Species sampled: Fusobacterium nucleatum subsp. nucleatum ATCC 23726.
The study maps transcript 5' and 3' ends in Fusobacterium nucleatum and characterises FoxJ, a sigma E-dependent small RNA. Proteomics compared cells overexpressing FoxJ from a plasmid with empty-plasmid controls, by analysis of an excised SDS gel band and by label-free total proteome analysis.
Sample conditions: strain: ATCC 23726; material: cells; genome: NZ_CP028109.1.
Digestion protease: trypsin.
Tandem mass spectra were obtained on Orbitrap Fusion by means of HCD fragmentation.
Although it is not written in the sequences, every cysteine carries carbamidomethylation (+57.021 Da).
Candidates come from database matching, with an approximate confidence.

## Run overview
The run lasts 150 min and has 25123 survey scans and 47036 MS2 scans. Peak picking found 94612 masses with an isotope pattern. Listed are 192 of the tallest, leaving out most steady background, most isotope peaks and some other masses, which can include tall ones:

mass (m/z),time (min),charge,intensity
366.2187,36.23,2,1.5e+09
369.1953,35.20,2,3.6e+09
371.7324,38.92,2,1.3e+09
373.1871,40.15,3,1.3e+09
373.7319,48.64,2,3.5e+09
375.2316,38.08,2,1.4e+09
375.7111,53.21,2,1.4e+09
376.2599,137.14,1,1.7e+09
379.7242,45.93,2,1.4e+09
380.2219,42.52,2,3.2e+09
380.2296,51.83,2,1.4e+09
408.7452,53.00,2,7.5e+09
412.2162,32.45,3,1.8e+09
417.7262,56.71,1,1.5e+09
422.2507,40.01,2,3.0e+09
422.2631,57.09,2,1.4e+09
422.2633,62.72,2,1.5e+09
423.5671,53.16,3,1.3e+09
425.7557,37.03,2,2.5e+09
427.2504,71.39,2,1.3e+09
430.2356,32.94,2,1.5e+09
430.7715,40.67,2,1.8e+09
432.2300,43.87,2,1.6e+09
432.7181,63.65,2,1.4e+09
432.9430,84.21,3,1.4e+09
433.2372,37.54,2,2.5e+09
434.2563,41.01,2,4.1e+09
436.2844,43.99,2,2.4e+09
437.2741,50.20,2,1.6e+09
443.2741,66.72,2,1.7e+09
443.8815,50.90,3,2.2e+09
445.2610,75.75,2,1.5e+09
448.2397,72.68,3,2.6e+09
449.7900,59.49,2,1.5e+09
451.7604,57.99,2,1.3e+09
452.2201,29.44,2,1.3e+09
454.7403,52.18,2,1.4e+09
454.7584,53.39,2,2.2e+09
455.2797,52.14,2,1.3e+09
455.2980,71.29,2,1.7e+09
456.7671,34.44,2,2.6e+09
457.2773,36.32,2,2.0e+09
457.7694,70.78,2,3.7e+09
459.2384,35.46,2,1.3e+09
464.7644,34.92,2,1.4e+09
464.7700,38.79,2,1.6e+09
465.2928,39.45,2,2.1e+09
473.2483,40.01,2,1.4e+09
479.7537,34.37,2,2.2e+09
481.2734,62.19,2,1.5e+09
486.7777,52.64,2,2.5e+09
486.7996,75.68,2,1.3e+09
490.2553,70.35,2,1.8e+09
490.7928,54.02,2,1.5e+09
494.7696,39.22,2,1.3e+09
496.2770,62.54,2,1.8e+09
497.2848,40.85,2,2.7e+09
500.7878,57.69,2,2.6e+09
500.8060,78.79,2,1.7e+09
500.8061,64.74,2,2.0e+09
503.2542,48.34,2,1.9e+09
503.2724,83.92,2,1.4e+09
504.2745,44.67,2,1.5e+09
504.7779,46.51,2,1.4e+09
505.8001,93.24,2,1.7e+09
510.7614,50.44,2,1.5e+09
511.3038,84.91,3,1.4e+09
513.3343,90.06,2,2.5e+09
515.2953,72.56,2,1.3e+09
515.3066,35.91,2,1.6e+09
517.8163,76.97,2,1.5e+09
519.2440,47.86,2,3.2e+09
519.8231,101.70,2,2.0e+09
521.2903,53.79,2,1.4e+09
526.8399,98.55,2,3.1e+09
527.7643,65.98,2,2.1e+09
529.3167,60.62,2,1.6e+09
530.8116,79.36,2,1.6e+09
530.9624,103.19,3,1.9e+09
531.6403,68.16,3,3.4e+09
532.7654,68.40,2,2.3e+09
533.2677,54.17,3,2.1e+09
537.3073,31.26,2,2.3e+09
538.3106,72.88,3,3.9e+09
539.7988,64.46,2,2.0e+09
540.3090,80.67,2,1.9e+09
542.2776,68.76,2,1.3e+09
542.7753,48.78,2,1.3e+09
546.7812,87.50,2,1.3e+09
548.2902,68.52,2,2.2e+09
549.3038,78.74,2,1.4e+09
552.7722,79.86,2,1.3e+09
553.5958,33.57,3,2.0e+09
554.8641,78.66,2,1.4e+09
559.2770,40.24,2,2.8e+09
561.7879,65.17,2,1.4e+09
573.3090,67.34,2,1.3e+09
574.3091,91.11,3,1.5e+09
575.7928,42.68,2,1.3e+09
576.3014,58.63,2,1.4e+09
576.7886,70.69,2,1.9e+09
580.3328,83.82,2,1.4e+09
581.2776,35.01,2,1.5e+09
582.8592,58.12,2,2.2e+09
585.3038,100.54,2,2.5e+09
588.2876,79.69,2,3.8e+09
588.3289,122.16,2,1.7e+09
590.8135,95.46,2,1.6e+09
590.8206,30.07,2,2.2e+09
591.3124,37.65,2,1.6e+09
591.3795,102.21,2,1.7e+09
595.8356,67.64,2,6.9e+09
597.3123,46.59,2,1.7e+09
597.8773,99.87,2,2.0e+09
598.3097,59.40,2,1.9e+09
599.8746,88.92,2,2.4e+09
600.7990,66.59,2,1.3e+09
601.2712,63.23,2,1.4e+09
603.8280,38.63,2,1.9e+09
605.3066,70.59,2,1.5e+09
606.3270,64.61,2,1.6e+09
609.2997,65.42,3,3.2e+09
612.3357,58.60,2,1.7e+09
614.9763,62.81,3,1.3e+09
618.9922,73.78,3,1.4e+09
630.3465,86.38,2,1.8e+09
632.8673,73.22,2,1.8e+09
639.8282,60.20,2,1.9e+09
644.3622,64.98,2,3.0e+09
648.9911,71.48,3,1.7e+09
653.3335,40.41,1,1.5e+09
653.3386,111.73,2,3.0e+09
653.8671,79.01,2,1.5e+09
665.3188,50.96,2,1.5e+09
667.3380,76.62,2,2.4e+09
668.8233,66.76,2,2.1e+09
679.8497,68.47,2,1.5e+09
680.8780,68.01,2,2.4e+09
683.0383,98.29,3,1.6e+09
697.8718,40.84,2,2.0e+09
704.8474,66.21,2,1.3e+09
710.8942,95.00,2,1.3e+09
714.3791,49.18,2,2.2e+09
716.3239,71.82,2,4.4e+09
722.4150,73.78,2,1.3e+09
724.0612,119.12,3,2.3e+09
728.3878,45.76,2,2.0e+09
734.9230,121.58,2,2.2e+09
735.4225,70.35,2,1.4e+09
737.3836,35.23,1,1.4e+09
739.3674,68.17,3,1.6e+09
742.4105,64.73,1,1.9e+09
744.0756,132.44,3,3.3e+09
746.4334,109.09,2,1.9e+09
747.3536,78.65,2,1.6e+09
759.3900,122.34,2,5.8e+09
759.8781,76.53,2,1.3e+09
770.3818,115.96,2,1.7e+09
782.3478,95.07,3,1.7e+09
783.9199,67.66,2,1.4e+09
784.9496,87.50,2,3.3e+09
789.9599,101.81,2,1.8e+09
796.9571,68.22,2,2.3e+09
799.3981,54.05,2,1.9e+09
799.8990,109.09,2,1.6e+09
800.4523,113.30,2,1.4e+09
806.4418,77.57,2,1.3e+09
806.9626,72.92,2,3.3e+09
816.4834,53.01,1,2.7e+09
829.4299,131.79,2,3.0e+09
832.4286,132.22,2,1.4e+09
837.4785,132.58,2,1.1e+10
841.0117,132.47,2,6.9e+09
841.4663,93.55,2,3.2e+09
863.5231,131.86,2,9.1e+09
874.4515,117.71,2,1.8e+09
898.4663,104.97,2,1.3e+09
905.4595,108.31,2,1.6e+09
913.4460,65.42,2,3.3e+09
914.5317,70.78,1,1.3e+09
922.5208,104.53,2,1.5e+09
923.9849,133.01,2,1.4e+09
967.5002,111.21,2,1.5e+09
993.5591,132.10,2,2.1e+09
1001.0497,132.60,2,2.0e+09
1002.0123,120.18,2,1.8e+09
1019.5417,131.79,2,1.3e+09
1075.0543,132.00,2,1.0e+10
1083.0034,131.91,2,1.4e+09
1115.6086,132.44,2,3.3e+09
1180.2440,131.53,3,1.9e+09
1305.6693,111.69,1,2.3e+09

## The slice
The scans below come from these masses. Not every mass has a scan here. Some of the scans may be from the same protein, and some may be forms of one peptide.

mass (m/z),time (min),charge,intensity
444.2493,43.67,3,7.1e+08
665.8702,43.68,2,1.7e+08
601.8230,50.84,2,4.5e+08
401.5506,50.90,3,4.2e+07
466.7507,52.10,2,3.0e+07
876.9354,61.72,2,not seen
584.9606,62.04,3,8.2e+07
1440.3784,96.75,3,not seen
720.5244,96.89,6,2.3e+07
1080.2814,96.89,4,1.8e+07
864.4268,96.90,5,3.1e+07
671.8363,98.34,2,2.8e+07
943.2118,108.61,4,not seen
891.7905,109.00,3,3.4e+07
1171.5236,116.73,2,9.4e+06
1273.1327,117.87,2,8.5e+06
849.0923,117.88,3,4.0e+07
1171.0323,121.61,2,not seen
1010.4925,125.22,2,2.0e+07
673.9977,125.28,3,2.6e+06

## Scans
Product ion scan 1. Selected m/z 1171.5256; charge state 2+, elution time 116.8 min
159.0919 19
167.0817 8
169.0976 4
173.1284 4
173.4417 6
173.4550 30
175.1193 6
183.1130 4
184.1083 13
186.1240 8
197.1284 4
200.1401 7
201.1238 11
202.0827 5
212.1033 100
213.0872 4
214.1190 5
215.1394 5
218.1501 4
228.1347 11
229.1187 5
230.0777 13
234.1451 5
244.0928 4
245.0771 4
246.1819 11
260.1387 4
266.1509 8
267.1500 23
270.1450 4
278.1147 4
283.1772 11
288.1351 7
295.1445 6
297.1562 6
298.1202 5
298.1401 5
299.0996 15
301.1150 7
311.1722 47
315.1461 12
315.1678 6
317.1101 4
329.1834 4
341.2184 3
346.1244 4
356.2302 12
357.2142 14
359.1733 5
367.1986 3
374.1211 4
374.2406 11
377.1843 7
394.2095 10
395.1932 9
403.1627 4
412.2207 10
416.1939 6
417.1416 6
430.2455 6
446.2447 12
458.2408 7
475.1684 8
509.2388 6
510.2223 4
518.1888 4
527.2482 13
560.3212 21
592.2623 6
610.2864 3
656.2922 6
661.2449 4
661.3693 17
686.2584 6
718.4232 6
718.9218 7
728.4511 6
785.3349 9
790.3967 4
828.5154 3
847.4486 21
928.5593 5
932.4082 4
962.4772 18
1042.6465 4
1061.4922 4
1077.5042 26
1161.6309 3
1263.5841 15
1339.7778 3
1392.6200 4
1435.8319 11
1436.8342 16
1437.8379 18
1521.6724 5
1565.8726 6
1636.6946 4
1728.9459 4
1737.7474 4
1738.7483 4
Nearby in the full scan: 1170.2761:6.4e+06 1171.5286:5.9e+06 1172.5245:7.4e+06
Peak labels: 246.1819 -> y2 +VK, 374.2406 -> y3 +Q, 560.3212 -> y4 +W, 661.3693 -> y5 +T, 847.4486 -> y6 +W, 962.4772 -> y7 +D, 1077.5042 -> y8 +N(+0.98), 1263.5841 -> y9 +W, 1392.6200 -> y10 +E, 1521.6724 -> y11 +E, 1636.6946 -> y12 +D, 1737.7474 -> y13 +T, 295.1445 -> b2 +FF, 356.2302 -> y3-18, 357.2142 -> y3-17, 267.1500 -> a2, 297.1562 -> internal NVT-18, 311.1722 -> internal PNV, 315.1678 -> internal NVT, 346.1244 -> internal TDE, 359.1733 -> internal FPN, 374.1211 -> internal DEE, 403.1627 -> internal DWT, 412.2207 -> internal PNVT, 416.1939 -> internal TWQ, 417.1416 -> internal WN(+0.98)D, 458.2408 -> internal FPNV, 475.1684 -> internal TDEE, 518.1888 -> internal N(+0.98)DWT, 527.2482 -> internal PNVTD, 656.2922 -> internal PNVTDE, 159.0919 -> imm(W), 1738.7483 -> y13 M+1
Ranking:
* FFPNVTDEEWN(+0.98)DWTWQVK (99%)
From: L-lysine 2,3-aminomutase (kamA, Q8RHX4)

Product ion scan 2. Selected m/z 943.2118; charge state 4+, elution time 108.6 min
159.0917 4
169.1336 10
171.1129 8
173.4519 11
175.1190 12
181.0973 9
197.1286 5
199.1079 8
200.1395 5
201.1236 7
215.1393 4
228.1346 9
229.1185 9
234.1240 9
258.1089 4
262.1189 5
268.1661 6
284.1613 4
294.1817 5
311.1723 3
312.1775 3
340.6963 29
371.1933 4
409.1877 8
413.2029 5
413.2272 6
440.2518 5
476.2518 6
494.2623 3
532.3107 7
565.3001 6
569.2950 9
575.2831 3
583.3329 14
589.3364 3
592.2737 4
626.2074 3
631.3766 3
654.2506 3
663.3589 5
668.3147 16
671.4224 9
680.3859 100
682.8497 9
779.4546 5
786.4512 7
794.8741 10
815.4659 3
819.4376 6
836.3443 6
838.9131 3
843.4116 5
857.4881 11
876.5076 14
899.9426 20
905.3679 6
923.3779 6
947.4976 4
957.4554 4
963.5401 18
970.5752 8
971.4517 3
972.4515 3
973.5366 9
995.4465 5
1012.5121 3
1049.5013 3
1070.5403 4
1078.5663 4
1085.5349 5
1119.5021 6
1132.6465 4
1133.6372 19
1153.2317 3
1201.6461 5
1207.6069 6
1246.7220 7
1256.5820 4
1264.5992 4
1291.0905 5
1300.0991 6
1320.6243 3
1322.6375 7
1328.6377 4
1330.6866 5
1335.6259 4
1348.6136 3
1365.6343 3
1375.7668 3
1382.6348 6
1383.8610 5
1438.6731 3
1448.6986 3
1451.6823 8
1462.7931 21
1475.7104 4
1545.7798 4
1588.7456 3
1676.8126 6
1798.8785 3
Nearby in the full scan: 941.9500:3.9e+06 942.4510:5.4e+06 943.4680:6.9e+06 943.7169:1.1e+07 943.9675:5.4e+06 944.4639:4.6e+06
Peak labels: 175.1190 -> y1 +R, 312.1775 -> y2 +H, 413.2272 -> y3 +T, 583.3329 -> y5 +GL, 680.3859 -> y6 +P, 340.6963 -> y6(2+), 779.4546 -> y7 +V, 876.5076 -> y8 +P, 963.5401 -> y9 +S, 1078.5663 -> y10 +D, 1207.6069 -> y11 +E, 1322.6375 -> y12 +D, 1451.6823 -> y13 +E, 1588.7456 -> y14 +H, 794.8741 -> y14(2+), 1798.8785 -> y16 +PL, 899.9426 -> y16(2+), 957.4554 -> y17(2+) +D, 1070.5403 -> y19(2+) +LL, 1264.5992 -> y23(2+), 843.4116 -> y23(3+), 1328.6377 -> y24(2+) +Q, 494.2623 -> b5, 663.3589 -> y6-17, 476.2518 -> b5-18, 589.3364 -> b6-18, 1438.6731 -> b26-18(2+), 268.1661 -> a3, 169.1336 -> internal PV-28, 171.1129 -> internal GL, 181.0973 -> internal PT-18, 197.1286 -> internal PV, 199.1079 -> internal PT, 201.1236 -> internal DL-28, 215.1393 -> internal TI, 229.1185 -> internal DL, 258.1089 -> internal QE, 284.1613 -> internal SPV, 294.1817 -> internal PVP, 371.1933 -> internal IQE, 440.2518 -> internal PTIQ, 569.2950 -> internal PTIQE, 592.2737 -> internal PLHED
Ranking:
* (-17.03)-QAIPTIQEIHQSDADLLDPLHEDEDSPVPGLTHR (99%)
From: L-lysine 2,3-aminomutase (kamA, Q8RHX4)

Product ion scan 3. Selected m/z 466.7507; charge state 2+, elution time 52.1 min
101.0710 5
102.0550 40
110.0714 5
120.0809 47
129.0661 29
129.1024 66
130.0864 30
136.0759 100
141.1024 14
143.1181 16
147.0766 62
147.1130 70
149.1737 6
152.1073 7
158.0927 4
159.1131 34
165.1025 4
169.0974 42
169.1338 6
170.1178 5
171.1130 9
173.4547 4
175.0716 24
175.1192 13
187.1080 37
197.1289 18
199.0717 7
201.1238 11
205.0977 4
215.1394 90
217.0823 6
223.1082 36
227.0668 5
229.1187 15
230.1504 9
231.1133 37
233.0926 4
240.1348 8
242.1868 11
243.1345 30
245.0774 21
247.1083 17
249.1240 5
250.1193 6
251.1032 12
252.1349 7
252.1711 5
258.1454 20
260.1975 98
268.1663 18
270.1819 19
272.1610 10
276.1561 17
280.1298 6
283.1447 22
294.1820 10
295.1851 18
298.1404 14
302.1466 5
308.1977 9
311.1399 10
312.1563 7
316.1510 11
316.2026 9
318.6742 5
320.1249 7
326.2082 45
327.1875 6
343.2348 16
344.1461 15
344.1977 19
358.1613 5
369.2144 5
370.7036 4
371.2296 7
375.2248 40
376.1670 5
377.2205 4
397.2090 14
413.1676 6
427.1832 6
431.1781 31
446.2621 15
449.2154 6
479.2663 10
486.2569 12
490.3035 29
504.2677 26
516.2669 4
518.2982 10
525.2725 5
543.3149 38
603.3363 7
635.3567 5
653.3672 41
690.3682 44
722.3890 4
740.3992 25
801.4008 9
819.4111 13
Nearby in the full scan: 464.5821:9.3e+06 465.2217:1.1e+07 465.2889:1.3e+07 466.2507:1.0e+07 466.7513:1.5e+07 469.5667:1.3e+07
Peak labels: 147.1130 -> y1 +K, 260.1975 -> y2 +L, 375.2248 -> y3 +D, 504.2677 -> y4 +E, 603.3363 -> y5 +V, 690.3682 -> y6 +S, 819.4111 -> y7 +E, 243.1345 -> b2 +LE, 129.1024 -> y1-18, 130.0864 -> y1-17, 242.1868 -> y2-18, 486.2569 -> y4-18, 801.4008 -> y7-18, 312.1563 -> b3-18, 215.1394 -> a2, 298.1404 -> internal ESV-18, 316.1510 -> internal ESV, 344.1461 -> internal VED, 358.1613 -> internal EDL, 431.1781 -> internal SVED, 102.0550 -> imm(E)
Ranking:
* LESVEDLK (99%)
From: L-lysine 2,3-aminomutase (kamA, Q8RHX4)

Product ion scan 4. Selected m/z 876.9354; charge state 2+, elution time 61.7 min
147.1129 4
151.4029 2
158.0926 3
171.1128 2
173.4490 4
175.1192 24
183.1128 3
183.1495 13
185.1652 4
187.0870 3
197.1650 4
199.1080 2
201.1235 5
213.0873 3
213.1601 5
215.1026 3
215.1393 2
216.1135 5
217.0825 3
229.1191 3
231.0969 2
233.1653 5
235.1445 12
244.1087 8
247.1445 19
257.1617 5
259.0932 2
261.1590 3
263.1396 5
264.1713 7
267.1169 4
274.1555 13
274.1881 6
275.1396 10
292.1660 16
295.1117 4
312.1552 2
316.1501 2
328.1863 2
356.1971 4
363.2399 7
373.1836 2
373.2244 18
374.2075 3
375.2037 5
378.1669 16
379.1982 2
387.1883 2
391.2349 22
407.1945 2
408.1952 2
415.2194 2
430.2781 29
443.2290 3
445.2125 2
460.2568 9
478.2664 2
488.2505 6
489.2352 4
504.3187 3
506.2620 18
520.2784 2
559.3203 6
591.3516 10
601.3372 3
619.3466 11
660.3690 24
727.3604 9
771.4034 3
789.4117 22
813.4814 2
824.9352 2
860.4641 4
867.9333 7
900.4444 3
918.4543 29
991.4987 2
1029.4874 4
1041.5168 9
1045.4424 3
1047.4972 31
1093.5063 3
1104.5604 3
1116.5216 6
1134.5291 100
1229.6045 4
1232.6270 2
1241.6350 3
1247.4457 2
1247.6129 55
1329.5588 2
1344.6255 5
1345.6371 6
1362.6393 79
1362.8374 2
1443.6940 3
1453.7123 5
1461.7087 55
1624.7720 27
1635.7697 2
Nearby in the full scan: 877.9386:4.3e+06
Peak labels: 175.1192 -> y1 +R, 274.1881 -> y2 +V, 430.2781 -> y4 +GV, 559.3203 -> y5 +E, 660.3690 -> y6 +T, 789.4117 -> y7 +E, 918.4543 -> y8 +E, 1047.4972 -> y9 +E, 1134.5291 -> y10 +S, 1247.6129 -> y11 +L, 1362.6393 -> y12 +D, 1461.7087 -> y13 +V, 1624.7720 -> y14 +Y, 292.1660 -> b2 +KY, 391.2349 -> b3 +V, 506.2620 -> b4 +D, 619.3466 -> b5 +L, 1093.5063 -> b9, 158.0926 -> y1-17, 257.1617 -> y2-17, 771.4034 -> y7-18, 900.4444 -> y8-18, 1029.4874 -> y9-18, 1116.5216 -> y10-18, 1229.6045 -> y11-18, 1344.6255 -> y12-18, 1443.6940 -> y13-18, 274.1555 -> b2-18, 275.1396 -> b2-17, 373.2244 -> b3-18, 374.2075 -> b3-17, 488.2505 -> b4-18, 489.2352 -> b4-17, 601.3372 -> b5-18, 264.1713 -> a2, 363.2399 -> a3, 478.2664 -> a4, 591.3516 -> a5, 867.9333 -> prec-18(2+), 183.1128 -> internal LS-18, 201.1235 -> internal LS, 213.0873 -> internal ET-18, 215.1026 -> internal VD, 217.0825 -> internal SE, 229.1191 -> internal DL, 231.0969 -> internal ET, 235.1445 -> internal YV-28, 259.0932 -> internal EE, 263.1396 -> internal YV, 316.1501 -> internal DLS, 328.1863 -> internal VDL, 378.1669 -> internal YVD, 387.1883 -> internal TEGV, 415.2194 -> internal VDLS, 1345.6371 -> y12-18 M+1
Ranking:
* KYVDLSEEETEGVVR (99%)
From: L-lysine 2,3-aminomutase (kamA, Q8RHX4)

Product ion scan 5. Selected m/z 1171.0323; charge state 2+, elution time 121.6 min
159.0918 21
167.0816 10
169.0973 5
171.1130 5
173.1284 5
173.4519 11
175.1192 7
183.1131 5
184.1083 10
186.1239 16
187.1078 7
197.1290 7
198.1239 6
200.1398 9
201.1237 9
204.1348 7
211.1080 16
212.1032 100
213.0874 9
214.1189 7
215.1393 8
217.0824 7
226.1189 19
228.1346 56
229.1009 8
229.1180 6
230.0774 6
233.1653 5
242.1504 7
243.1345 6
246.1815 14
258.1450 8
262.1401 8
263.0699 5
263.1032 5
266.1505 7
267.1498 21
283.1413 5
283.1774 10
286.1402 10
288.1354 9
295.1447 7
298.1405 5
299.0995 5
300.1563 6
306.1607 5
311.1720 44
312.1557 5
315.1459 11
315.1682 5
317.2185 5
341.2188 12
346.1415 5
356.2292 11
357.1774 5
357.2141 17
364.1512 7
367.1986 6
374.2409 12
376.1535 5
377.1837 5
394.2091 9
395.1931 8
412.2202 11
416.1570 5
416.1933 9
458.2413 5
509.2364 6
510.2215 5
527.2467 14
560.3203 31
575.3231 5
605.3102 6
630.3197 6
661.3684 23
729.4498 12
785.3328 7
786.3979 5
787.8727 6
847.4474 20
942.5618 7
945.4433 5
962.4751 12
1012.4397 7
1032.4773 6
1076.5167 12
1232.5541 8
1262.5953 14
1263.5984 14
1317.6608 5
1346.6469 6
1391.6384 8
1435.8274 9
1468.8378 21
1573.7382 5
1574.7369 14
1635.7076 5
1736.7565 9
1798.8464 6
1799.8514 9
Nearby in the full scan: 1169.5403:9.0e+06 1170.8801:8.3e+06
Relative to scan 1, this peptide measures about 0.99 Da lighter. Recurring here: that scan's b2, y2, y3, y4, y5, y6 and y7. Moved by the same mass: scan 1's y8 to 1076.5167, y9 to 1262.5953, y10 to 1391.6384, y12 to 1635.7076, y13 to 1736.7565.
Peak labels: 246.1815 -> y2 +VK, 374.2409 -> y3 +Q, 560.3203 -> y4 +W, 661.3684 -> y5 +T, 847.4474 -> y6 +W, 962.4751 -> y7 +D, 1076.5167 -> y8 +N, 1262.5953 -> y9 +W, 1391.6384 -> y10 +E, 1635.7076 -> y12 +DE, 1736.7565 -> y13 +T, 295.1447 -> b2 +FF, 605.3102 -> b5 +PNV, 356.2292 -> y3-18, 357.2141 -> y3-17, 945.4433 -> y7-17, 267.1498 -> a2, 311.1720 -> internal PNV, 315.1682 -> internal NVT, 412.2202 -> internal PNVT, 416.1570 -> internal WND, 416.1933 -> internal TWQ, 458.2413 -> internal FPNV, 527.2467 -> internal PNVTD, 159.0918 -> imm(W), 1263.5984 -> y9 M+1
Ranking:
* FFPNVTDEEWNDWTWQVK (99%)
From: L-lysine 2,3-aminomutase (kamA, Q8RHX4)

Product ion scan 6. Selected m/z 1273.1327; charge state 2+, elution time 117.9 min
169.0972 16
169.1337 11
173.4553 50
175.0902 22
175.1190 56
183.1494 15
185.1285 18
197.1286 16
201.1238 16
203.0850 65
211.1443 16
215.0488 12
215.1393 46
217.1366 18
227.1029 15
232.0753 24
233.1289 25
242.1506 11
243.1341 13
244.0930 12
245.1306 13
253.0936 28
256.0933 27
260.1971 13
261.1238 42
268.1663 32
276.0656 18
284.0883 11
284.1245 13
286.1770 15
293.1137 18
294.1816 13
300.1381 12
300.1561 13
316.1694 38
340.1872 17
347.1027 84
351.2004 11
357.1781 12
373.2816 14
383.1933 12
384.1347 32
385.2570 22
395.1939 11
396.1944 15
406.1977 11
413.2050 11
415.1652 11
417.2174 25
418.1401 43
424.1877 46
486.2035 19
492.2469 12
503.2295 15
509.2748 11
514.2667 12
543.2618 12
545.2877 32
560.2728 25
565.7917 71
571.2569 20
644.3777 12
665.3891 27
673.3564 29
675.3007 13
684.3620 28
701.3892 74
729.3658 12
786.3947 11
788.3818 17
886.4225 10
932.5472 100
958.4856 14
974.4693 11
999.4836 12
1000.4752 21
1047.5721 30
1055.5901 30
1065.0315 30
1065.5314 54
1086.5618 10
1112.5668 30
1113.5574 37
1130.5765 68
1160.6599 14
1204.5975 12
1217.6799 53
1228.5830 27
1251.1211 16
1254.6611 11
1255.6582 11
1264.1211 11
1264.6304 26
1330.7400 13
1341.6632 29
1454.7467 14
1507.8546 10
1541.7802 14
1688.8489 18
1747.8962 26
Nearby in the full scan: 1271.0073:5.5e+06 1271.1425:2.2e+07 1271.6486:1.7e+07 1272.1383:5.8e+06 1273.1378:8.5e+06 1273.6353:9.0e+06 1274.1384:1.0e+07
Peak labels: 175.1190 -> y1 +R, 385.2570 -> y3 +PI, 545.2877 -> y4 +C, 701.3892 -> y5 +R, 1130.5765 -> y9, 1065.0315 -> y17(2+), 203.0850 -> b2 +MA, 316.1694 -> b3 +I, 417.2174 -> b4 +T, 514.2667 -> b5 +P, 684.3620 -> y5-17, 886.4225 -> y7-17, 999.4836 -> y8-18, 1112.5668 -> y9-18, 1113.5574 -> y9-17, 1228.5830 -> y10-17, 1341.6632 -> y11-17, 1454.7467 -> y12-17, 1541.7802 -> y13-17, 1688.8489 -> y14-17, 175.0902 -> a2, 1264.1211 -> prec-18(2+), 1264.6304 -> prec-17(2+), 268.1663 -> internal AIT-18, 286.1770 -> internal AIT, 424.1877 -> internal PYY, 571.2569 -> internal PYYF, 1065.5314 -> y17(2+) M+1
Ranking:
* MAITPYYFSLIDLNSDRCPIR (90%)
From: L-lysine 2,3-aminomutase (kamA, Q8RHX4)

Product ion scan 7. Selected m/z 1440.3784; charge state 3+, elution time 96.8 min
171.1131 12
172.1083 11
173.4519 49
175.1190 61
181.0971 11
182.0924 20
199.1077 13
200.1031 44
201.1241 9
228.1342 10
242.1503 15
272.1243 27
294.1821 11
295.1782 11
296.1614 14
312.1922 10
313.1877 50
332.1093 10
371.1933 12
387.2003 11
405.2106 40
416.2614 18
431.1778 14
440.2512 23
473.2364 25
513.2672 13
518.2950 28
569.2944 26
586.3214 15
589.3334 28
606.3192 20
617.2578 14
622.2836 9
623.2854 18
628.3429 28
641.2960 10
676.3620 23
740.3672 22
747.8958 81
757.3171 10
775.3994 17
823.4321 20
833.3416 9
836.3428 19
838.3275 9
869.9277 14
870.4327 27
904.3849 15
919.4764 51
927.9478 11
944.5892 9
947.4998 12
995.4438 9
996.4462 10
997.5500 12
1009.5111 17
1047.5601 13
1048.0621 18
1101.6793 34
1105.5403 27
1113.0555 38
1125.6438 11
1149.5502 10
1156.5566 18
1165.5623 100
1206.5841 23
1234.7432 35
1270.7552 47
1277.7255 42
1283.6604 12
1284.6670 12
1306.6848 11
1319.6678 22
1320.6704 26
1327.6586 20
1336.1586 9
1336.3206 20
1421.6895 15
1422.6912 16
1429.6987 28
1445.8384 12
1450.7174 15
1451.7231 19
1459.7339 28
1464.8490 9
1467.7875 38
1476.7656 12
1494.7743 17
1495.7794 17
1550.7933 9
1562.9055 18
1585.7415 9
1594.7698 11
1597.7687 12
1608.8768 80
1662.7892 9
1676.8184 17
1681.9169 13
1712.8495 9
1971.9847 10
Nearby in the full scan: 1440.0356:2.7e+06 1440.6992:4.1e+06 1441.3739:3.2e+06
Peak labels: 175.1190 -> y1 +R, 387.2003 -> y3 +PD, 606.3192 -> y10(2+), 1494.7743 -> y13 +SPV, 747.8958 -> y13(2+), 869.9277 -> y15(2+) +ED, 1165.5623 -> y20(2+), 1336.1586 -> y23(2+) +LLD, 1662.7892 -> y29(2+), 200.1031 -> b2 +QA, 313.1877 -> b3 +I, 1476.7656 -> y13-18, 1156.5566 -> y20-18(2+), 1327.6586 -> y23-17(2+), 1585.7415 -> y28-17(2+), 182.0924 -> b2-18, 295.1782 -> b3-18, 296.1614 -> b3-17, 1971.9847 -> b18-17, 172.1083 -> a2, 294.1821 -> internal PVP, 312.1922 -> internal IPT, 332.1093 -> internal EDS, 371.1933 -> internal IQE, 440.2512 -> internal PTIQ, 569.2944 -> internal PTIQE, 870.4327 -> y15(2+) M+1, 1495.7794 -> y13 M+1
Ranking:
* QAIPTIQEIHQSDADLLDPLHEDEDSPVPGLTHRYPDR selected as M+1 (90%)
From: L-lysine 2,3-aminomutase (kamA, Q8RHX4)

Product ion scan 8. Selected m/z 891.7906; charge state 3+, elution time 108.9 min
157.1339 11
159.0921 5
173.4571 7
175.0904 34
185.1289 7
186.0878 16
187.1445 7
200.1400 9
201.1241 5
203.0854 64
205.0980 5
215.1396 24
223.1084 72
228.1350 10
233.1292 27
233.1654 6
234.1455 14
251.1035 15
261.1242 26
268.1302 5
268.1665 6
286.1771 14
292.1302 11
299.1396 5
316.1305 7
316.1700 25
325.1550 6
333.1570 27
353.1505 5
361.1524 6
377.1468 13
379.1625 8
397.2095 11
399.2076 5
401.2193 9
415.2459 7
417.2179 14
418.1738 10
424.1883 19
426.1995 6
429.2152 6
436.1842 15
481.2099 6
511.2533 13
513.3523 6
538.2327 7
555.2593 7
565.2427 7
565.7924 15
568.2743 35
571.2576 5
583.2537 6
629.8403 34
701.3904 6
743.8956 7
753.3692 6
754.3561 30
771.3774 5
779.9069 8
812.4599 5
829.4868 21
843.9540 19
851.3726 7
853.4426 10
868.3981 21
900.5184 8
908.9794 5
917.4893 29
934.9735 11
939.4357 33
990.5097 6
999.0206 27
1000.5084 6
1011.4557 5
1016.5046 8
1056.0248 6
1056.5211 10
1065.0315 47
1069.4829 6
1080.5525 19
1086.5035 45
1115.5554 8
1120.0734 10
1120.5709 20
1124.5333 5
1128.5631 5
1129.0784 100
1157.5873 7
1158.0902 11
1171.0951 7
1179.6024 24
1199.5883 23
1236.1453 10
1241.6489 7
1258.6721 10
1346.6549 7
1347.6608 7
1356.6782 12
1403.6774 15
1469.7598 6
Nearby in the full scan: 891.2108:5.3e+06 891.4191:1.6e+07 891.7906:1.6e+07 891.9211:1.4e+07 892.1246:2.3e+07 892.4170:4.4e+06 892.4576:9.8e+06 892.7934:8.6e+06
Against scan 6, this peptide measures about 128.10 Da heavier. Recurring here: scan 6's b2, b3 and b4. Shifted by that mass, divided by the ion's charge: that scan's y3 to 513.3523 (y4 here), y5 to 829.4868 (y6 here), y9 to 1258.6721 (y10 here), y17(2+) to 1129.0784 (y18(2+) here).
Peak labels: 513.3523 -> y4, 829.4868 -> y6 +RC, 415.2459 -> y6(2+), 1258.6721 -> y10, 629.8403 -> y10(2+), 743.8956 -> y12(2+) +ID, 843.9540 -> y14(2+) +SL, 917.4893 -> y15(2+) +F, 999.0206 -> y16(2+) +Y, 1080.5525 -> y17(2+) +Y, 1129.0784 -> y18(2+) +P, 1179.6024 -> y19(2+) +T, 1236.1453 -> y20(2+) +I, 203.0854 -> b2 +MA, 316.1700 -> b3 +I, 417.2179 -> b4 +T, 200.1400 -> y3-17(2+), 812.4599 -> y6-17, 1128.5631 -> y9-17, 1241.6489 -> y10-17, 1356.6782 -> y11-17, 1469.7598 -> y12-17, 908.9794 -> y15-17(2+), 990.5097 -> y16-17(2+), 1120.0734 -> y18-18(2+), 1120.5709 -> y18-17(2+), 1171.0951 -> y19-17(2+), 399.2076 -> b4-18, 175.0904 -> a2, 268.1665 -> internal AIT-18, 286.1771 -> internal AIT, 424.1883 -> internal PYY, 571.2576 -> internal PYYF, 771.3774 -> internal PYYFSL
Ranking:
* MAITPYYFSLIDLNSDRCPIRK (99%)
From: L-lysine 2,3-aminomutase (kamA, Q8RHX4)
Probably co-isolated: SYQGFIFANWGNYSK (2+, m/z 891.42): 234.1455 -> y2, 251.1035 -> b2, 379.1625 -> b3, 397.2095 -> y3, 436.1842 -> b4, 511.2533 -> y4, 568.2743 -> y5, 583.2537 -> b5, 754.3561 -> y6, 868.3981 -> y7, 939.4357 -> y8, 1086.5035 -> y9, 1199.5883 -> y10, 1346.6549 -> y11, 1403.6774 -> y12

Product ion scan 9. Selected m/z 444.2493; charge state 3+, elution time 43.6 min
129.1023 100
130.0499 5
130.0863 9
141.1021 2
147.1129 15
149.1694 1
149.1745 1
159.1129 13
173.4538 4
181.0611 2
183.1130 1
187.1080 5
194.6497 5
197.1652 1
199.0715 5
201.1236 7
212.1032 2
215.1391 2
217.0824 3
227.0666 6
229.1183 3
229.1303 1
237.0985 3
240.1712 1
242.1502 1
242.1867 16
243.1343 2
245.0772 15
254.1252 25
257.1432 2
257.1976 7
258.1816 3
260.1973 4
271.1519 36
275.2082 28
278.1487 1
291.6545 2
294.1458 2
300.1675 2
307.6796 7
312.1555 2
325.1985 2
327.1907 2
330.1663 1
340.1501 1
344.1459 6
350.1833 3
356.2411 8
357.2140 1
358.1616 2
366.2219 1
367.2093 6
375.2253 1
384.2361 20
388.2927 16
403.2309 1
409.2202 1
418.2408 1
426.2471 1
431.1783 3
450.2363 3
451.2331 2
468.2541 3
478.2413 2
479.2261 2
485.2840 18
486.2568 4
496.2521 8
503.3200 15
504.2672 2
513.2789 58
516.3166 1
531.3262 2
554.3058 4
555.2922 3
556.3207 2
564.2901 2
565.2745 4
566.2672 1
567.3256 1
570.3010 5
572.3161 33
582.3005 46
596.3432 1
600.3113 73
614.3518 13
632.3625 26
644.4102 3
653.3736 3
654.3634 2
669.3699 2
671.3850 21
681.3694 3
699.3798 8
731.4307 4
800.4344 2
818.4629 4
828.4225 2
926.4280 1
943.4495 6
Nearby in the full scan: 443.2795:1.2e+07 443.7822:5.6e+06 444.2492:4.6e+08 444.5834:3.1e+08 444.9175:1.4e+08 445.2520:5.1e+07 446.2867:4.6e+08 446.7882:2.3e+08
Peak labels: 147.1129 -> y1 +K, 275.2082 -> y2 +K, 388.2927 -> y3 +L, 194.6497 -> y3(2+), 503.3200 -> y4 +D, 632.3625 -> y5 +E, 731.4307 -> y6 +V, 366.2219 -> y6(2+), 818.4629 -> y7 +S, 271.1519 -> b2 +NR, 384.2361 -> b3 +L, 513.2789 -> b4 +E, 257.1432 -> b4(2+), 600.3113 -> b5 +S, 699.3798 -> b6 +V, 828.4225 -> b7 +E, 943.4495 -> b8 +D, 129.1023 -> y1-18, 130.0863 -> y1-17, 257.1976 -> y2-18, 258.1816 -> y2-17, 614.3518 -> y5-18, 307.6796 -> y5-18(2+), 357.2140 -> y6-18(2+), 254.1252 -> b2-17, 367.2093 -> b3-17, 496.2521 -> b4-17, 582.3005 -> b5-18, 291.6545 -> b5-18(2+), 681.3694 -> b6-18, 926.4280 -> b8-17, 356.2411 -> a3, 485.2840 -> a4, 572.3161 -> a5, 671.3850 -> a6, 159.1129 -> internal SV-28, 187.1080 -> internal SV, 199.0715 -> internal ES-18, 201.1236 -> internal VE-28, 215.1391 -> internal LE-28, 217.0824 -> internal ES, 227.0666 -> internal ED-18, 229.1183 -> internal VE, 242.1867 -> internal LK, 243.1343 -> internal LE, 245.0772 -> internal ED, 312.1555 -> internal LES-18, 330.1663 -> internal LES, 340.1501 -> internal EDL-18, 344.1459 -> internal VED, 358.1616 -> internal EDL, 431.1783 -> internal SVED, 486.2568 -> internal EDLK
Ranking:
* NRLESVEDLKK (99%)
From: L-lysine 2,3-aminomutase (kamA, Q8RHX4)

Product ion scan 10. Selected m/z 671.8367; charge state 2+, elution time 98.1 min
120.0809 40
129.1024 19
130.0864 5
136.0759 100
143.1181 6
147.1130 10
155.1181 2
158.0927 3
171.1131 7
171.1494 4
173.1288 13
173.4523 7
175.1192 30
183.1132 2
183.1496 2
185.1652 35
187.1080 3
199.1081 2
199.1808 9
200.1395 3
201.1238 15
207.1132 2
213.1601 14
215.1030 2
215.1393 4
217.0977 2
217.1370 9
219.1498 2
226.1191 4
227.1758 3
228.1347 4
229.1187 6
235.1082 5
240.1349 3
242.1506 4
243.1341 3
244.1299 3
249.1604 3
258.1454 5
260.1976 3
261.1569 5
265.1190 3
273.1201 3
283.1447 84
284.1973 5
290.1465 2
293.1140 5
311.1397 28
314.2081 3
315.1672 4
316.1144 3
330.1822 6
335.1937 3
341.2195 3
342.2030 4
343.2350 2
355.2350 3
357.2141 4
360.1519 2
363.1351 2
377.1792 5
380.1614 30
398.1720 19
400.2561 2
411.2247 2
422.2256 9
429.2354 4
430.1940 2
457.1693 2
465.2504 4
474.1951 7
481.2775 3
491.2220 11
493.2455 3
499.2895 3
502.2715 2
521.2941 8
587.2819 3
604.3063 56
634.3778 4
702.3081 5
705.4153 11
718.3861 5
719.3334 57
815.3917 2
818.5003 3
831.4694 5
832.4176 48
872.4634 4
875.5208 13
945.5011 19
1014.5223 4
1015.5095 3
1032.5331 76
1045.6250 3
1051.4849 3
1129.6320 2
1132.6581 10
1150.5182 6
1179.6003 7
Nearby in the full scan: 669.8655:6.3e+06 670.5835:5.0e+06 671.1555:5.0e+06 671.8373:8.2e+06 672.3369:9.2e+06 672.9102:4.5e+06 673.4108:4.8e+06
Peak labels: 175.1192 -> y1 +R, 290.1465 -> y2 +D, 377.1792 -> y3 +S, 491.2220 -> y4 +N, 604.3063 -> y5 +L, 719.3334 -> y6 +D, 832.4176 -> y7 +I, 945.5011 -> y8 +L, 1032.5331 -> y9 +S, 1179.6003 -> y10 +F, 311.1397 -> b2 +YF, 398.1720 -> b3 +S, 158.0927 -> y1-17, 273.1201 -> y2-17, 360.1519 -> y3-17, 474.1951 -> y4-17, 587.2819 -> y5-17, 702.3081 -> y6-17, 815.3917 -> y7-17, 1014.5223 -> y9-18, 1015.5095 -> y9-17, 380.1614 -> b3-18, 493.2455 -> b4-18, 283.1447 -> a2, 173.1288 -> internal SL-28, 183.1132 -> internal SL-18, 199.1808 -> internal LI-28, 200.1395 -> internal LN-28, 201.1238 -> internal SL, 207.1132 -> internal FS-28, 217.0977 -> internal FS-18, 227.1758 -> internal LI, 228.1347 -> internal LN, 229.1187 -> internal ID, 235.1082 -> internal FS, 314.2081 -> internal SLI, 315.1672 -> internal LNS, 342.2030 -> internal LID, 429.2354 -> internal SLID, 430.1940 -> internal DLNS, 120.0809 -> imm(F), 136.0759 -> imm(Y)
Ranking:
* YFSLIDLNSDR (99%)
From: L-lysine 2,3-aminomutase (kamA, Q8RHX4)

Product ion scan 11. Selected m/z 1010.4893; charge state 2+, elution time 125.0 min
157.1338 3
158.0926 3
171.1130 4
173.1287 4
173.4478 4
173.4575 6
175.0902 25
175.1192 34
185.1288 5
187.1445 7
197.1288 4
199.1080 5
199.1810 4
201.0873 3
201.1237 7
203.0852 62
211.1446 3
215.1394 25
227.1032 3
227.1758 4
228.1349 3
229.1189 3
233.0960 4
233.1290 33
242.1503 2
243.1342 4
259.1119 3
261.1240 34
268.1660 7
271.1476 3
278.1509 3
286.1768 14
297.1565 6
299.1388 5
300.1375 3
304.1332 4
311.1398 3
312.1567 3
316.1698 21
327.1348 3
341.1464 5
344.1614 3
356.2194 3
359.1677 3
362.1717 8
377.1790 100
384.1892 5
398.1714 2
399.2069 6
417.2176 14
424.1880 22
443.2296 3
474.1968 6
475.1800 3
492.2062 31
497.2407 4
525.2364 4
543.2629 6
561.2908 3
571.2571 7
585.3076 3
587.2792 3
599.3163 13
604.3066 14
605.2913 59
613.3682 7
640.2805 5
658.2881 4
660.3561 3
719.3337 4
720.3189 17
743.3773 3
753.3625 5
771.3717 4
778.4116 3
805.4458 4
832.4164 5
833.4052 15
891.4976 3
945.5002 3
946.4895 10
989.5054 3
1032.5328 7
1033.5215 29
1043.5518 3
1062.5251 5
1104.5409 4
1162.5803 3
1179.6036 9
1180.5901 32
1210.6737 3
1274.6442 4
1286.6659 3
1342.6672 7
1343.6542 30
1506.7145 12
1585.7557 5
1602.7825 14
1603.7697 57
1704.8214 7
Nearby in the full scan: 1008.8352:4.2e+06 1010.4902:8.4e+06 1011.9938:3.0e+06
Relative to scan 6, this peptide measures about 525.29 Da lighter. Recurring here: that scan's b2, b3, b4 and y1. Shifted by that mass: that scan's y9 to 605.2913 (y5 here).
Peak labels: 175.1192 -> y1 +R, 377.1790 -> y3 +SD, 492.2062 -> y4 +N(+0.98), 605.2913 -> y5 +L, 720.3189 -> y6 +D, 833.4052 -> y7 +I, 946.4895 -> y8 +L, 1033.5215 -> y9 +S, 1180.5901 -> y10 +F, 1343.6542 -> y11 +Y, 1506.7145 -> y12 +Y, 1603.7697 -> y13 +P, 1704.8214 -> y14 +T, 203.0852 -> b2 +MA, 316.1698 -> b3 +I, 417.2176 -> b4 +T, 158.0926 -> y1-17, 359.1677 -> y3-18, 474.1968 -> y4-18, 475.1800 -> y4-17, 587.2792 -> y5-18, 1162.5803 -> y10-18, 1585.7557 -> y13-18, 399.2069 -> b4-18, 175.0902 -> a2, 157.1338 -> internal AI-28, 171.1130 -> internal TP-28, 173.1287 -> internal SL-28, 185.1288 -> internal AI, 187.1445 -> internal IT-28, 197.1288 -> internal IT-18, 199.1080 -> internal TP, 199.1810 -> internal LI-28, 201.1237 -> internal SL, 215.1394 -> internal IT, 227.1758 -> internal LI, 229.1189 -> internal ID, 233.1290 -> internal PY-28, 261.1240 -> internal PY, 268.1660 -> internal AIT-18, 286.1768 -> internal AIT, 299.1388 -> internal YY-28, 311.1398 -> internal YF, 327.1348 -> internal YY, 344.1614 -> internal TPY-18, 362.1717 -> internal TPY, 398.1714 -> internal YFS, 424.1880 -> internal PYY, 525.2364 -> internal TPYY, 571.2571 -> internal PYYF, 658.2881 -> internal PYYFS, 771.3717 -> internal PYYFSL
Ranking:
* MAITPYYFSLIDLN(+0.98)SDR (99%)
From: L-lysine 2,3-aminomutase (kamA, Q8RHX4)

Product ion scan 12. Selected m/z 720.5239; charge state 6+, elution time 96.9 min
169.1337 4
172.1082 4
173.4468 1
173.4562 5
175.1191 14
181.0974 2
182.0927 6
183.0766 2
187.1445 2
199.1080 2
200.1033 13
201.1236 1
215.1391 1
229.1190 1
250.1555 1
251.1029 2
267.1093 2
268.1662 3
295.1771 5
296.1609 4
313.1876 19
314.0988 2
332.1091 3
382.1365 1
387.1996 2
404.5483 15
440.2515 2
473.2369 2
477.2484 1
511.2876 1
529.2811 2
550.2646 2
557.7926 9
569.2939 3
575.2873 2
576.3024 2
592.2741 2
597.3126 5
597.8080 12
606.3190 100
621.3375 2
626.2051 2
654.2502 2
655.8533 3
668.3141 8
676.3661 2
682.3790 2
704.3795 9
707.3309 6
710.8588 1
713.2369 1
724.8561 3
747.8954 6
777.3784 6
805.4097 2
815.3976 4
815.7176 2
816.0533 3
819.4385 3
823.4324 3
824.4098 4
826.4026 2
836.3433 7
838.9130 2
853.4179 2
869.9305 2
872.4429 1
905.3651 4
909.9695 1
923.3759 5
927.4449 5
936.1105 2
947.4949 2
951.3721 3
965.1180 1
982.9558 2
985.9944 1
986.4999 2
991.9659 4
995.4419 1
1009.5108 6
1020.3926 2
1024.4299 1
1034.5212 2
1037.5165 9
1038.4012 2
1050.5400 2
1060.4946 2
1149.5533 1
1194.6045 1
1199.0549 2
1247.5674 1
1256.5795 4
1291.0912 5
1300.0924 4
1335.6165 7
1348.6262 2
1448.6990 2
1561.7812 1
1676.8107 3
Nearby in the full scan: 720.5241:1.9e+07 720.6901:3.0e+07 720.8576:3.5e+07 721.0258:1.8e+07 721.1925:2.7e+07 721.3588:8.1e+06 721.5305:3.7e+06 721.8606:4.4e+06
Peak labels: 175.1191 -> y1 +R, 387.1996 -> y3 +PD, 550.2646 -> y4 +Y, 529.2811 -> y8(2+), 557.7926 -> y9(2+) +G, 606.3190 -> y10(2+) +P, 404.5483 -> y10(3+), 655.8533 -> y11(2+) +V, 704.3795 -> y12(2+) +P, 747.8954 -> y13(2+) +S, 805.4097 -> y14(2+) +D, 869.9305 -> y15(2+) +E, 927.4449 -> y16(2+) +D, 991.9659 -> y17(2+) +E, 1060.4946 -> y18(2+) +H, 707.3309 -> y18(3+), 777.3784 -> y20(3+) +PL, 815.7176 -> y21(3+) +D, 853.4179 -> y22(3+) +L, 200.1033 -> b2 +QA, 313.1876 -> b3 +I, 511.2876 -> b5 +PT, 824.4098 -> b15(2+), 826.4026 -> y6-17, 1194.6045 -> y10-17, 597.3126 -> y10-18(2+), 597.8080 -> y10-17(2+), 982.9558 -> y17-18(2+), 182.0927 -> b2-18, 183.0766 -> b2-17, 295.1771 -> b3-18, 296.1609 -> b3-17, 621.3375 -> b11-18(2+), 815.3976 -> b15-18(2+), 985.9944 -> b18-18(2+), 1034.5212 -> b19-18(2+), 172.1082 -> a2, 181.0974 -> internal PT-18, 187.1445 -> internal TI-28, 199.1080 -> internal PT, 201.1236 -> internal DL-28, 215.1391 -> internal TI, 229.1190 -> internal DL, 267.1093 -> internal HE, 268.1662 -> internal PGL, 382.1365 -> internal HED, 440.2515 -> internal PTIQ, 477.2484 -> internal PLHE, 569.2939 -> internal PTIQE, 592.2741 -> internal PLHED, 682.3790 -> internal PTIQEI, 816.0533 -> y21(3+) M+1, 986.4999 -> b18-18(2+) M+1
Ranking:
* QAIPTIQEIHQSDADLLDPLHEDEDSPVPGLTHRYPDR (99%)
From: L-lysine 2,3-aminomutase (kamA, Q8RHX4)
Probably co-isolated: DSEVWFSAIGSGGK (2+, m/z 720.35): 332.1091 -> b3, 676.3661 -> y8, 823.4324 -> y9, 1009.5108 -> y10

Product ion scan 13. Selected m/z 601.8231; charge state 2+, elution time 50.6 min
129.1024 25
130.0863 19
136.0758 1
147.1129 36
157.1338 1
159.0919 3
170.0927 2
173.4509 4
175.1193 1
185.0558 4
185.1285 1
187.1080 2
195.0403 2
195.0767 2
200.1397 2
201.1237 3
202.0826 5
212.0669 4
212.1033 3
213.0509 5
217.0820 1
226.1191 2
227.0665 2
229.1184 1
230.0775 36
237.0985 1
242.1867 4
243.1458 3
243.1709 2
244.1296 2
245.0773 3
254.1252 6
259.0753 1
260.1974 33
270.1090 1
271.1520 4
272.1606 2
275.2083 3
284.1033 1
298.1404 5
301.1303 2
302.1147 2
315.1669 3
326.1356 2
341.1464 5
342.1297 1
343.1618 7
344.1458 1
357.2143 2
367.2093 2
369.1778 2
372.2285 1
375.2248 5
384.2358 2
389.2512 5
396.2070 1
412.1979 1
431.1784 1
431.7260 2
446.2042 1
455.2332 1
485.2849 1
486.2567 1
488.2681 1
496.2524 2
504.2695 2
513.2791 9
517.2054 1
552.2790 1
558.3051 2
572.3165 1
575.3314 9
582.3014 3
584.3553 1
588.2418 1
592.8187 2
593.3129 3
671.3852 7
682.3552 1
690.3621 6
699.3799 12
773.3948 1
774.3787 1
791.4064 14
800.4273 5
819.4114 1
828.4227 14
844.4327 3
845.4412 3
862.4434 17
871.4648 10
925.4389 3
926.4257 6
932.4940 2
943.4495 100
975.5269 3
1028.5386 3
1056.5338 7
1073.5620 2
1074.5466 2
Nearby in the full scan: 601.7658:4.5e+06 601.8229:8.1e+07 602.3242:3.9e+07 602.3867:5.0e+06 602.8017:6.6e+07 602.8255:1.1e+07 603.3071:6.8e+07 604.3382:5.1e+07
Against scan 9, this peptide measures about 128.09 Da lighter. The peaks in common include scan 9's b2, b3, b4, b6, b7, b8 and y1. Moved by the same mass: scan 9's y3 to 260.1974 (y2 here), y4 to 375.2248 (y3 here), y5 to 504.2695 (y4 here), y7 to 690.3621 (y6 here).
Peak labels: 147.1129 -> y1 +K, 260.1974 -> y2 +L, 375.2248 -> y3 +D, 504.2695 -> y4 +E, 690.3621 -> y6 +SV, 819.4114 -> y7 +E, 932.4940 -> y8 +L, 271.1520 -> b2 +NR, 384.2358 -> b3 +L, 513.2791 -> b4 +E, 699.3799 -> b6 +SV, 828.4227 -> b7 +E, 943.4495 -> b8 +D, 1056.5338 -> b9 +L, 129.1024 -> y1-18, 130.0863 -> y1-17, 242.1867 -> y2-18, 243.1709 -> y2-17, 357.2143 -> y3-18, 486.2567 -> y4-18, 254.1252 -> b2-17, 367.2093 -> b3-17, 496.2524 -> b4-17, 582.3014 -> b5-18, 682.3552 -> b6-17, 925.4389 -> b8-18, 926.4257 -> b8-17, 485.2849 -> a4, 671.3852 -> a6, 800.4273 -> a7, 1028.5386 -> a9, 592.8187 -> prec-18(2+), 593.3129 -> prec-17(2+), 187.1080 -> internal SV, 201.1237 -> internal VE-28, 217.0820 -> internal ES, 227.0665 -> internal ED-18, 229.1184 -> internal VE, 245.0773 -> internal ED, 326.1356 -> internal VED-18, 344.1458 -> internal VED, 431.1784 -> internal SVED
Ranking:
* NRLESVEDLK (99%)
From: L-lysine 2,3-aminomutase (kamA, Q8RHX4)
Probably co-isolated: DNLATDWNKK (2+, m/z 602.80): 230.0775 -> b2, 275.2083 -> y2, 343.1618 -> b3, 389.2512 -> y3, 575.3314 -> y4, 791.4064 -> y6, 862.4434 -> y7, 975.5269 -> y8

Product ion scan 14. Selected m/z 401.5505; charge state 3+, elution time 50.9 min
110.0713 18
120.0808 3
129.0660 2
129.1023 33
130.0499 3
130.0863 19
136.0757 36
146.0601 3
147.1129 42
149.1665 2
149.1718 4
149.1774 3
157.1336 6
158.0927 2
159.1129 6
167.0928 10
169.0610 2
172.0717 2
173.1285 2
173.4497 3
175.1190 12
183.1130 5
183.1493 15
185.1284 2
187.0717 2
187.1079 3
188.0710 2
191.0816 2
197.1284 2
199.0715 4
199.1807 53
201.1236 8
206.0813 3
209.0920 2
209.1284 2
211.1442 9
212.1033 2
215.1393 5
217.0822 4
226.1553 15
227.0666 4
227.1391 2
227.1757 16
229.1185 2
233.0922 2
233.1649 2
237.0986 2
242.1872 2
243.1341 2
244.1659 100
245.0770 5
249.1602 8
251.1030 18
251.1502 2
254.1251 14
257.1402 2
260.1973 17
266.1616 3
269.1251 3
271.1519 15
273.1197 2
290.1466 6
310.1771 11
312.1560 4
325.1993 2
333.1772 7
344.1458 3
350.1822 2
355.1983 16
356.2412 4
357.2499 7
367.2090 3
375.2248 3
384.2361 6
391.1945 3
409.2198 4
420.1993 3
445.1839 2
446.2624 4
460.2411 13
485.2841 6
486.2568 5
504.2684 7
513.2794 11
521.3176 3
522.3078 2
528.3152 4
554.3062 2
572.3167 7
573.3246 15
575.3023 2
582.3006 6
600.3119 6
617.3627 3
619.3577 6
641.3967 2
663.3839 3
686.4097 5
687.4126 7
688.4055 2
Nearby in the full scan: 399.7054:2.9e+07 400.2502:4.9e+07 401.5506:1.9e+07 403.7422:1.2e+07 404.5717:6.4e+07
The same neutral mass as scan 13, at another charge and at about the same time. Recurring here: that scan's b2, b3, b4, y1, y2, y3 and y4.
Peak labels: 147.1129 -> y1 +K, 260.1973 -> y2 +L, 375.2248 -> y3 +D, 504.2684 -> y4 +E, 271.1519 -> b2 +NR, 384.2361 -> b3 +L, 513.2794 -> b4 +E, 257.1402 -> b4(2+), 600.3119 -> b5 +S, 129.1023 -> y1-18, 130.0863 -> y1-17, 242.1872 -> y2-18, 486.2568 -> y4-18, 254.1251 -> b2-17, 367.2090 -> b3-17, 582.3006 -> b5-18, 356.2412 -> a3, 485.2841 -> a4, 572.3167 -> a5, 344.1458 -> internal VED
Ranking:
* NRLESVEDLK (99%)
From: L-lysine 2,3-aminomutase (kamA, Q8RHX4)

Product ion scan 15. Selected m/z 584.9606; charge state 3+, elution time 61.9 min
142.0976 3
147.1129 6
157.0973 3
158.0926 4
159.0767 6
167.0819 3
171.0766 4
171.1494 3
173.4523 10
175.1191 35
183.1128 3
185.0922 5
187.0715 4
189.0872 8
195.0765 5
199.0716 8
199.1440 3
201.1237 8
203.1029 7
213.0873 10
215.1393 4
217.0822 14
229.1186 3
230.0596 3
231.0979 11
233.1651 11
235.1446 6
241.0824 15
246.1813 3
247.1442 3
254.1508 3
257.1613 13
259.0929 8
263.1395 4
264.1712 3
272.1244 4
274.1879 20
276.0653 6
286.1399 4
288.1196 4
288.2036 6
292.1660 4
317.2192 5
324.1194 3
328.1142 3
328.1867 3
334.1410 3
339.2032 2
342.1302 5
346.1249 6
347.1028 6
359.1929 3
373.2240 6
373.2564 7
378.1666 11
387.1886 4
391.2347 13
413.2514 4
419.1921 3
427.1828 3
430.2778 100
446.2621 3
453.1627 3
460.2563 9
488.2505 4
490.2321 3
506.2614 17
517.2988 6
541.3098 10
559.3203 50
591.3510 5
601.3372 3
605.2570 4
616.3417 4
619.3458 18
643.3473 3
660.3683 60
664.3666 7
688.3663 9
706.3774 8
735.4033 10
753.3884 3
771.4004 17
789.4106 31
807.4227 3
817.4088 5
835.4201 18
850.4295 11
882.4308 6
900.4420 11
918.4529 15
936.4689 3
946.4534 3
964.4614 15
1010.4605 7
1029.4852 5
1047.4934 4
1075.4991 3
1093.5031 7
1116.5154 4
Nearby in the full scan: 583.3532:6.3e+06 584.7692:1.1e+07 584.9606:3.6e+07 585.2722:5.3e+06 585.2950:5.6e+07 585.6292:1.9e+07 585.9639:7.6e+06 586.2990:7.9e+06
The same neutral mass as scan 4, in a different charge state and at about the same time. The peaks in common include that scan's y1, y2, y4, y5, y6, y7, y8 and y9.
Peak labels: 175.1191 -> y1 +R, 274.1879 -> y2 +V, 373.2564 -> y3 +V, 430.2778 -> y4 +G, 559.3203 -> y5 +E, 660.3683 -> y6 +T, 789.4106 -> y7 +E, 918.4529 -> y8 +E, 1047.4934 -> y9 +E, 292.1660 -> b2 +KY, 391.2347 -> b3 +V, 506.2614 -> b4 +D, 619.3458 -> b5 +L, 706.3774 -> b6 +S, 835.4201 -> b7 +E, 964.4614 -> b8 +E, 1093.5031 -> b9 +E, 158.0926 -> y1-17, 257.1613 -> y2-17, 413.2514 -> y4-17, 541.3098 -> y5-18, 643.3473 -> y6-17, 771.4004 -> y7-18, 900.4420 -> y8-18, 1029.4852 -> y9-18, 1116.5154 -> y10-18, 373.2240 -> b3-18, 488.2505 -> b4-18, 601.3372 -> b5-18, 688.3663 -> b6-18, 817.4088 -> b7-18, 946.4534 -> b8-18, 1075.4991 -> b9-18, 264.1712 -> a2, 591.3510 -> a5, 807.4227 -> a7, 936.4689 -> a8, 157.0973 -> internal GV, 171.1494 -> internal VV-28, 183.1128 -> internal LS-18, 187.0715 -> internal EG, 189.0872 -> internal SE-28, 199.0716 -> internal SE-18, 199.1440 -> internal VV, 201.1237 -> internal LS, 203.1029 -> internal ET-28, 213.0873 -> internal ET-18, 217.0822 -> internal SE, 229.1186 -> internal DL, 231.0979 -> internal ET, 235.1446 -> internal YV-28, 241.0824 -> internal EE-18, 259.0929 -> internal EE, 263.1395 -> internal YV, 286.1399 -> internal EGV, 288.1196 -> internal TEG, 328.1142 -> internal SEE-18, 328.1867 -> internal VDL, 346.1249 -> internal SEE, 378.1666 -> internal YVD, 387.1886 -> internal TEGV
Ranking:
* KYVDLSEEETEGVVR (99%)
From: L-lysine 2,3-aminomutase (kamA, Q8RHX4)
Probably co-isolated: SACDAFAEAVK (2+, m/z 584.77): 147.1129 -> y1, 159.0767 -> b2, 246.1813 -> y2, 317.2192 -> y3, 446.2621 -> y4, 517.2988 -> y5, 664.3666 -> y6, 735.4033 -> y7, 850.4295 -> y8, 1010.4605 -> y9

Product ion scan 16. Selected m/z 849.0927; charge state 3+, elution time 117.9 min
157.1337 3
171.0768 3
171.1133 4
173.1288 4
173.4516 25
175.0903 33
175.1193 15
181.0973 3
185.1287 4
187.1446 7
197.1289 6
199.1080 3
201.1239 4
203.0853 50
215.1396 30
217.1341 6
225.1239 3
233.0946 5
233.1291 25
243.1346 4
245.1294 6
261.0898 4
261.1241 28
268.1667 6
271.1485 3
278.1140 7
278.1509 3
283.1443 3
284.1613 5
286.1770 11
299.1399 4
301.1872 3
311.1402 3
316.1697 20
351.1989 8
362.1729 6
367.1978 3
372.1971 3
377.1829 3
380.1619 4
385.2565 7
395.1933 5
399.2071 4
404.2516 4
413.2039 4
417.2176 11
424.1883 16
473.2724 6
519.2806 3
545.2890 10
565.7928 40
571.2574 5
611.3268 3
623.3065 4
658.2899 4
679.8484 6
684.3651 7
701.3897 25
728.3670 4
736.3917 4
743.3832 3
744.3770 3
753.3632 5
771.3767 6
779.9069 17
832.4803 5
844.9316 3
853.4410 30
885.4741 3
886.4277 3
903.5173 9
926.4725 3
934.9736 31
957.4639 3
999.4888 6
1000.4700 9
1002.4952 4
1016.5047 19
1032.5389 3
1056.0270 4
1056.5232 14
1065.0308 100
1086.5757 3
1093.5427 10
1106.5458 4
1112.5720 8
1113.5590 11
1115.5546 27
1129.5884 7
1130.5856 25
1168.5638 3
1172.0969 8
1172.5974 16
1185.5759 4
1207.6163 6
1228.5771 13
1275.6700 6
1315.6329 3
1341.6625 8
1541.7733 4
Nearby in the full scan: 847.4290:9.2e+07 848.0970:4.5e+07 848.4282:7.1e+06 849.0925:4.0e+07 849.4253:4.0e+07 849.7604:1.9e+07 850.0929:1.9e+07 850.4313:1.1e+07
Same neutral mass as scan 6, in a different charge state and at about the same time. The peaks in common include scan 6's b3, b4, y1, y3, y4, y5, y9 and y17(2+).
Peak labels: 175.1193 -> y1 +R, 385.2565 -> y3 +PI, 545.2890 -> y4 +C, 701.3897 -> y5 +R, 351.1989 -> y5(2+), 1130.5856 -> y9, 565.7928 -> y9(2+), 623.3065 -> y10(2+) +D, 679.8484 -> y11(2+) +I, 736.3917 -> y12(2+) +L, 779.9069 -> y13(2+) +S, 853.4410 -> y14(2+) +F, 934.9736 -> y15(2+) +Y, 1016.5047 -> y16(2+) +Y, 1065.0308 -> y17(2+) +P, 1115.5546 -> y18(2+) +T, 1172.0969 -> y19(2+) +I, 1207.6163 -> y20(2+) +A, 203.0853 -> b2 +MA, 316.1697 -> b3 +I, 417.2176 -> b4 +T, 684.3651 -> y5-17, 886.4277 -> y7-17, 999.4888 -> y8-18, 1000.4700 -> y8-17, 1112.5720 -> y9-18, 1113.5590 -> y9-17, 1228.5771 -> y10-17, 1341.6625 -> y11-17, 1541.7733 -> y13-17, 844.9316 -> y14-17(2+), 1056.0270 -> y17-18(2+), 1056.5232 -> y17-17(2+), 1106.5458 -> y18-18(2+), 399.2071 -> b4-18, 175.0903 -> a2, 157.1337 -> internal AI-28, 171.1133 -> internal TP-28, 173.1288 -> internal SL-28, 181.0973 -> internal TP-18, 185.1287 -> internal AI, 187.1446 -> internal IT-28, 197.1289 -> internal IT-18, 199.1080 -> internal TP, 201.1239 -> internal SL, 215.1396 -> internal IT, 233.1291 -> internal PY-28, 261.1241 -> internal PY, 268.1667 -> internal AIT-18, 283.1443 -> internal YF-28, 286.1770 -> internal AIT, 311.1402 -> internal YF, 362.1729 -> internal TPY, 424.1883 -> internal PYY, 571.2574 -> internal PYYF, 658.2899 -> internal PYYFS, 771.3767 -> internal PYYFSL, 1172.5974 -> y19(2+) M+1
Ranking:
* MAITPYYFSLIDLNSDRCPIR (99%)
From: L-lysine 2,3-aminomutase (kamA, Q8RHX4)

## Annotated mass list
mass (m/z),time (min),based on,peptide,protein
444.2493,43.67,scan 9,NRLESVEDLKK,kamA
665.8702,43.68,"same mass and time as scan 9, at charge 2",NRLESVEDLKK,kamA
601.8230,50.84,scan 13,NRLESVEDLK,kamA
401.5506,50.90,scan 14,NRLESVEDLK,kamA
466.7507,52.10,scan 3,LESVEDLK,kamA
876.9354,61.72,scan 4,KYVDLSEEETEGVVR,kamA
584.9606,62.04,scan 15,KYVDLSEEETEGVVR,kamA
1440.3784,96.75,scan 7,QAIPTIQEIHQSDADLLDPLHEDEDSPVPGLTHRYPDR selected as M+1,kamA
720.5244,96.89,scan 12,QAIPTIQEIHQSDADLLDPLHEDEDSPVPGLTHRYPDR,kamA
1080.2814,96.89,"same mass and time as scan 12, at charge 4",QAIPTIQEIHQSDADLLDPLHEDEDSPVPGLTHRYPDR,kamA
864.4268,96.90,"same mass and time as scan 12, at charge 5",QAIPTIQEIHQSDADLLDPLHEDEDSPVPGLTHRYPDR,kamA
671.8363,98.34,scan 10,YFSLIDLNSDR,kamA
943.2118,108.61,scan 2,(-17.03)-QAIPTIQEIHQSDADLLDPLHEDEDSPVPGLTHR,kamA
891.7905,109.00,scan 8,MAITPYYFSLIDLNSDRCPIRK,kamA
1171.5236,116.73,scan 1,FFPNVTDEEWN(+0.98)DWTWQVK,kamA
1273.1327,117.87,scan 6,MAITPYYFSLIDLNSDRCPIR,kamA
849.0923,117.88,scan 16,MAITPYYFSLIDLNSDRCPIR,kamA
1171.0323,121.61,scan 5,FFPNVTDEEWNDWTWQVK,kamA
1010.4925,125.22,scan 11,MAITPYYFSLIDLN(+0.98)SDR,kamA
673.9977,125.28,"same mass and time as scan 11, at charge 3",MAITPYYFSLIDLN(+0.98)SDR,kamA

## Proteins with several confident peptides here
- Scans 1, 2, 3, 4, 5, 6, 7, 8, 9, 10, 11, 12, 13, 14, 15 and 16: 11 peptides of L-lysine 2,3-aminomutase (kamA, Q8RHX4). These scans cover residues 10-52 and 59-118 of its 425 residues.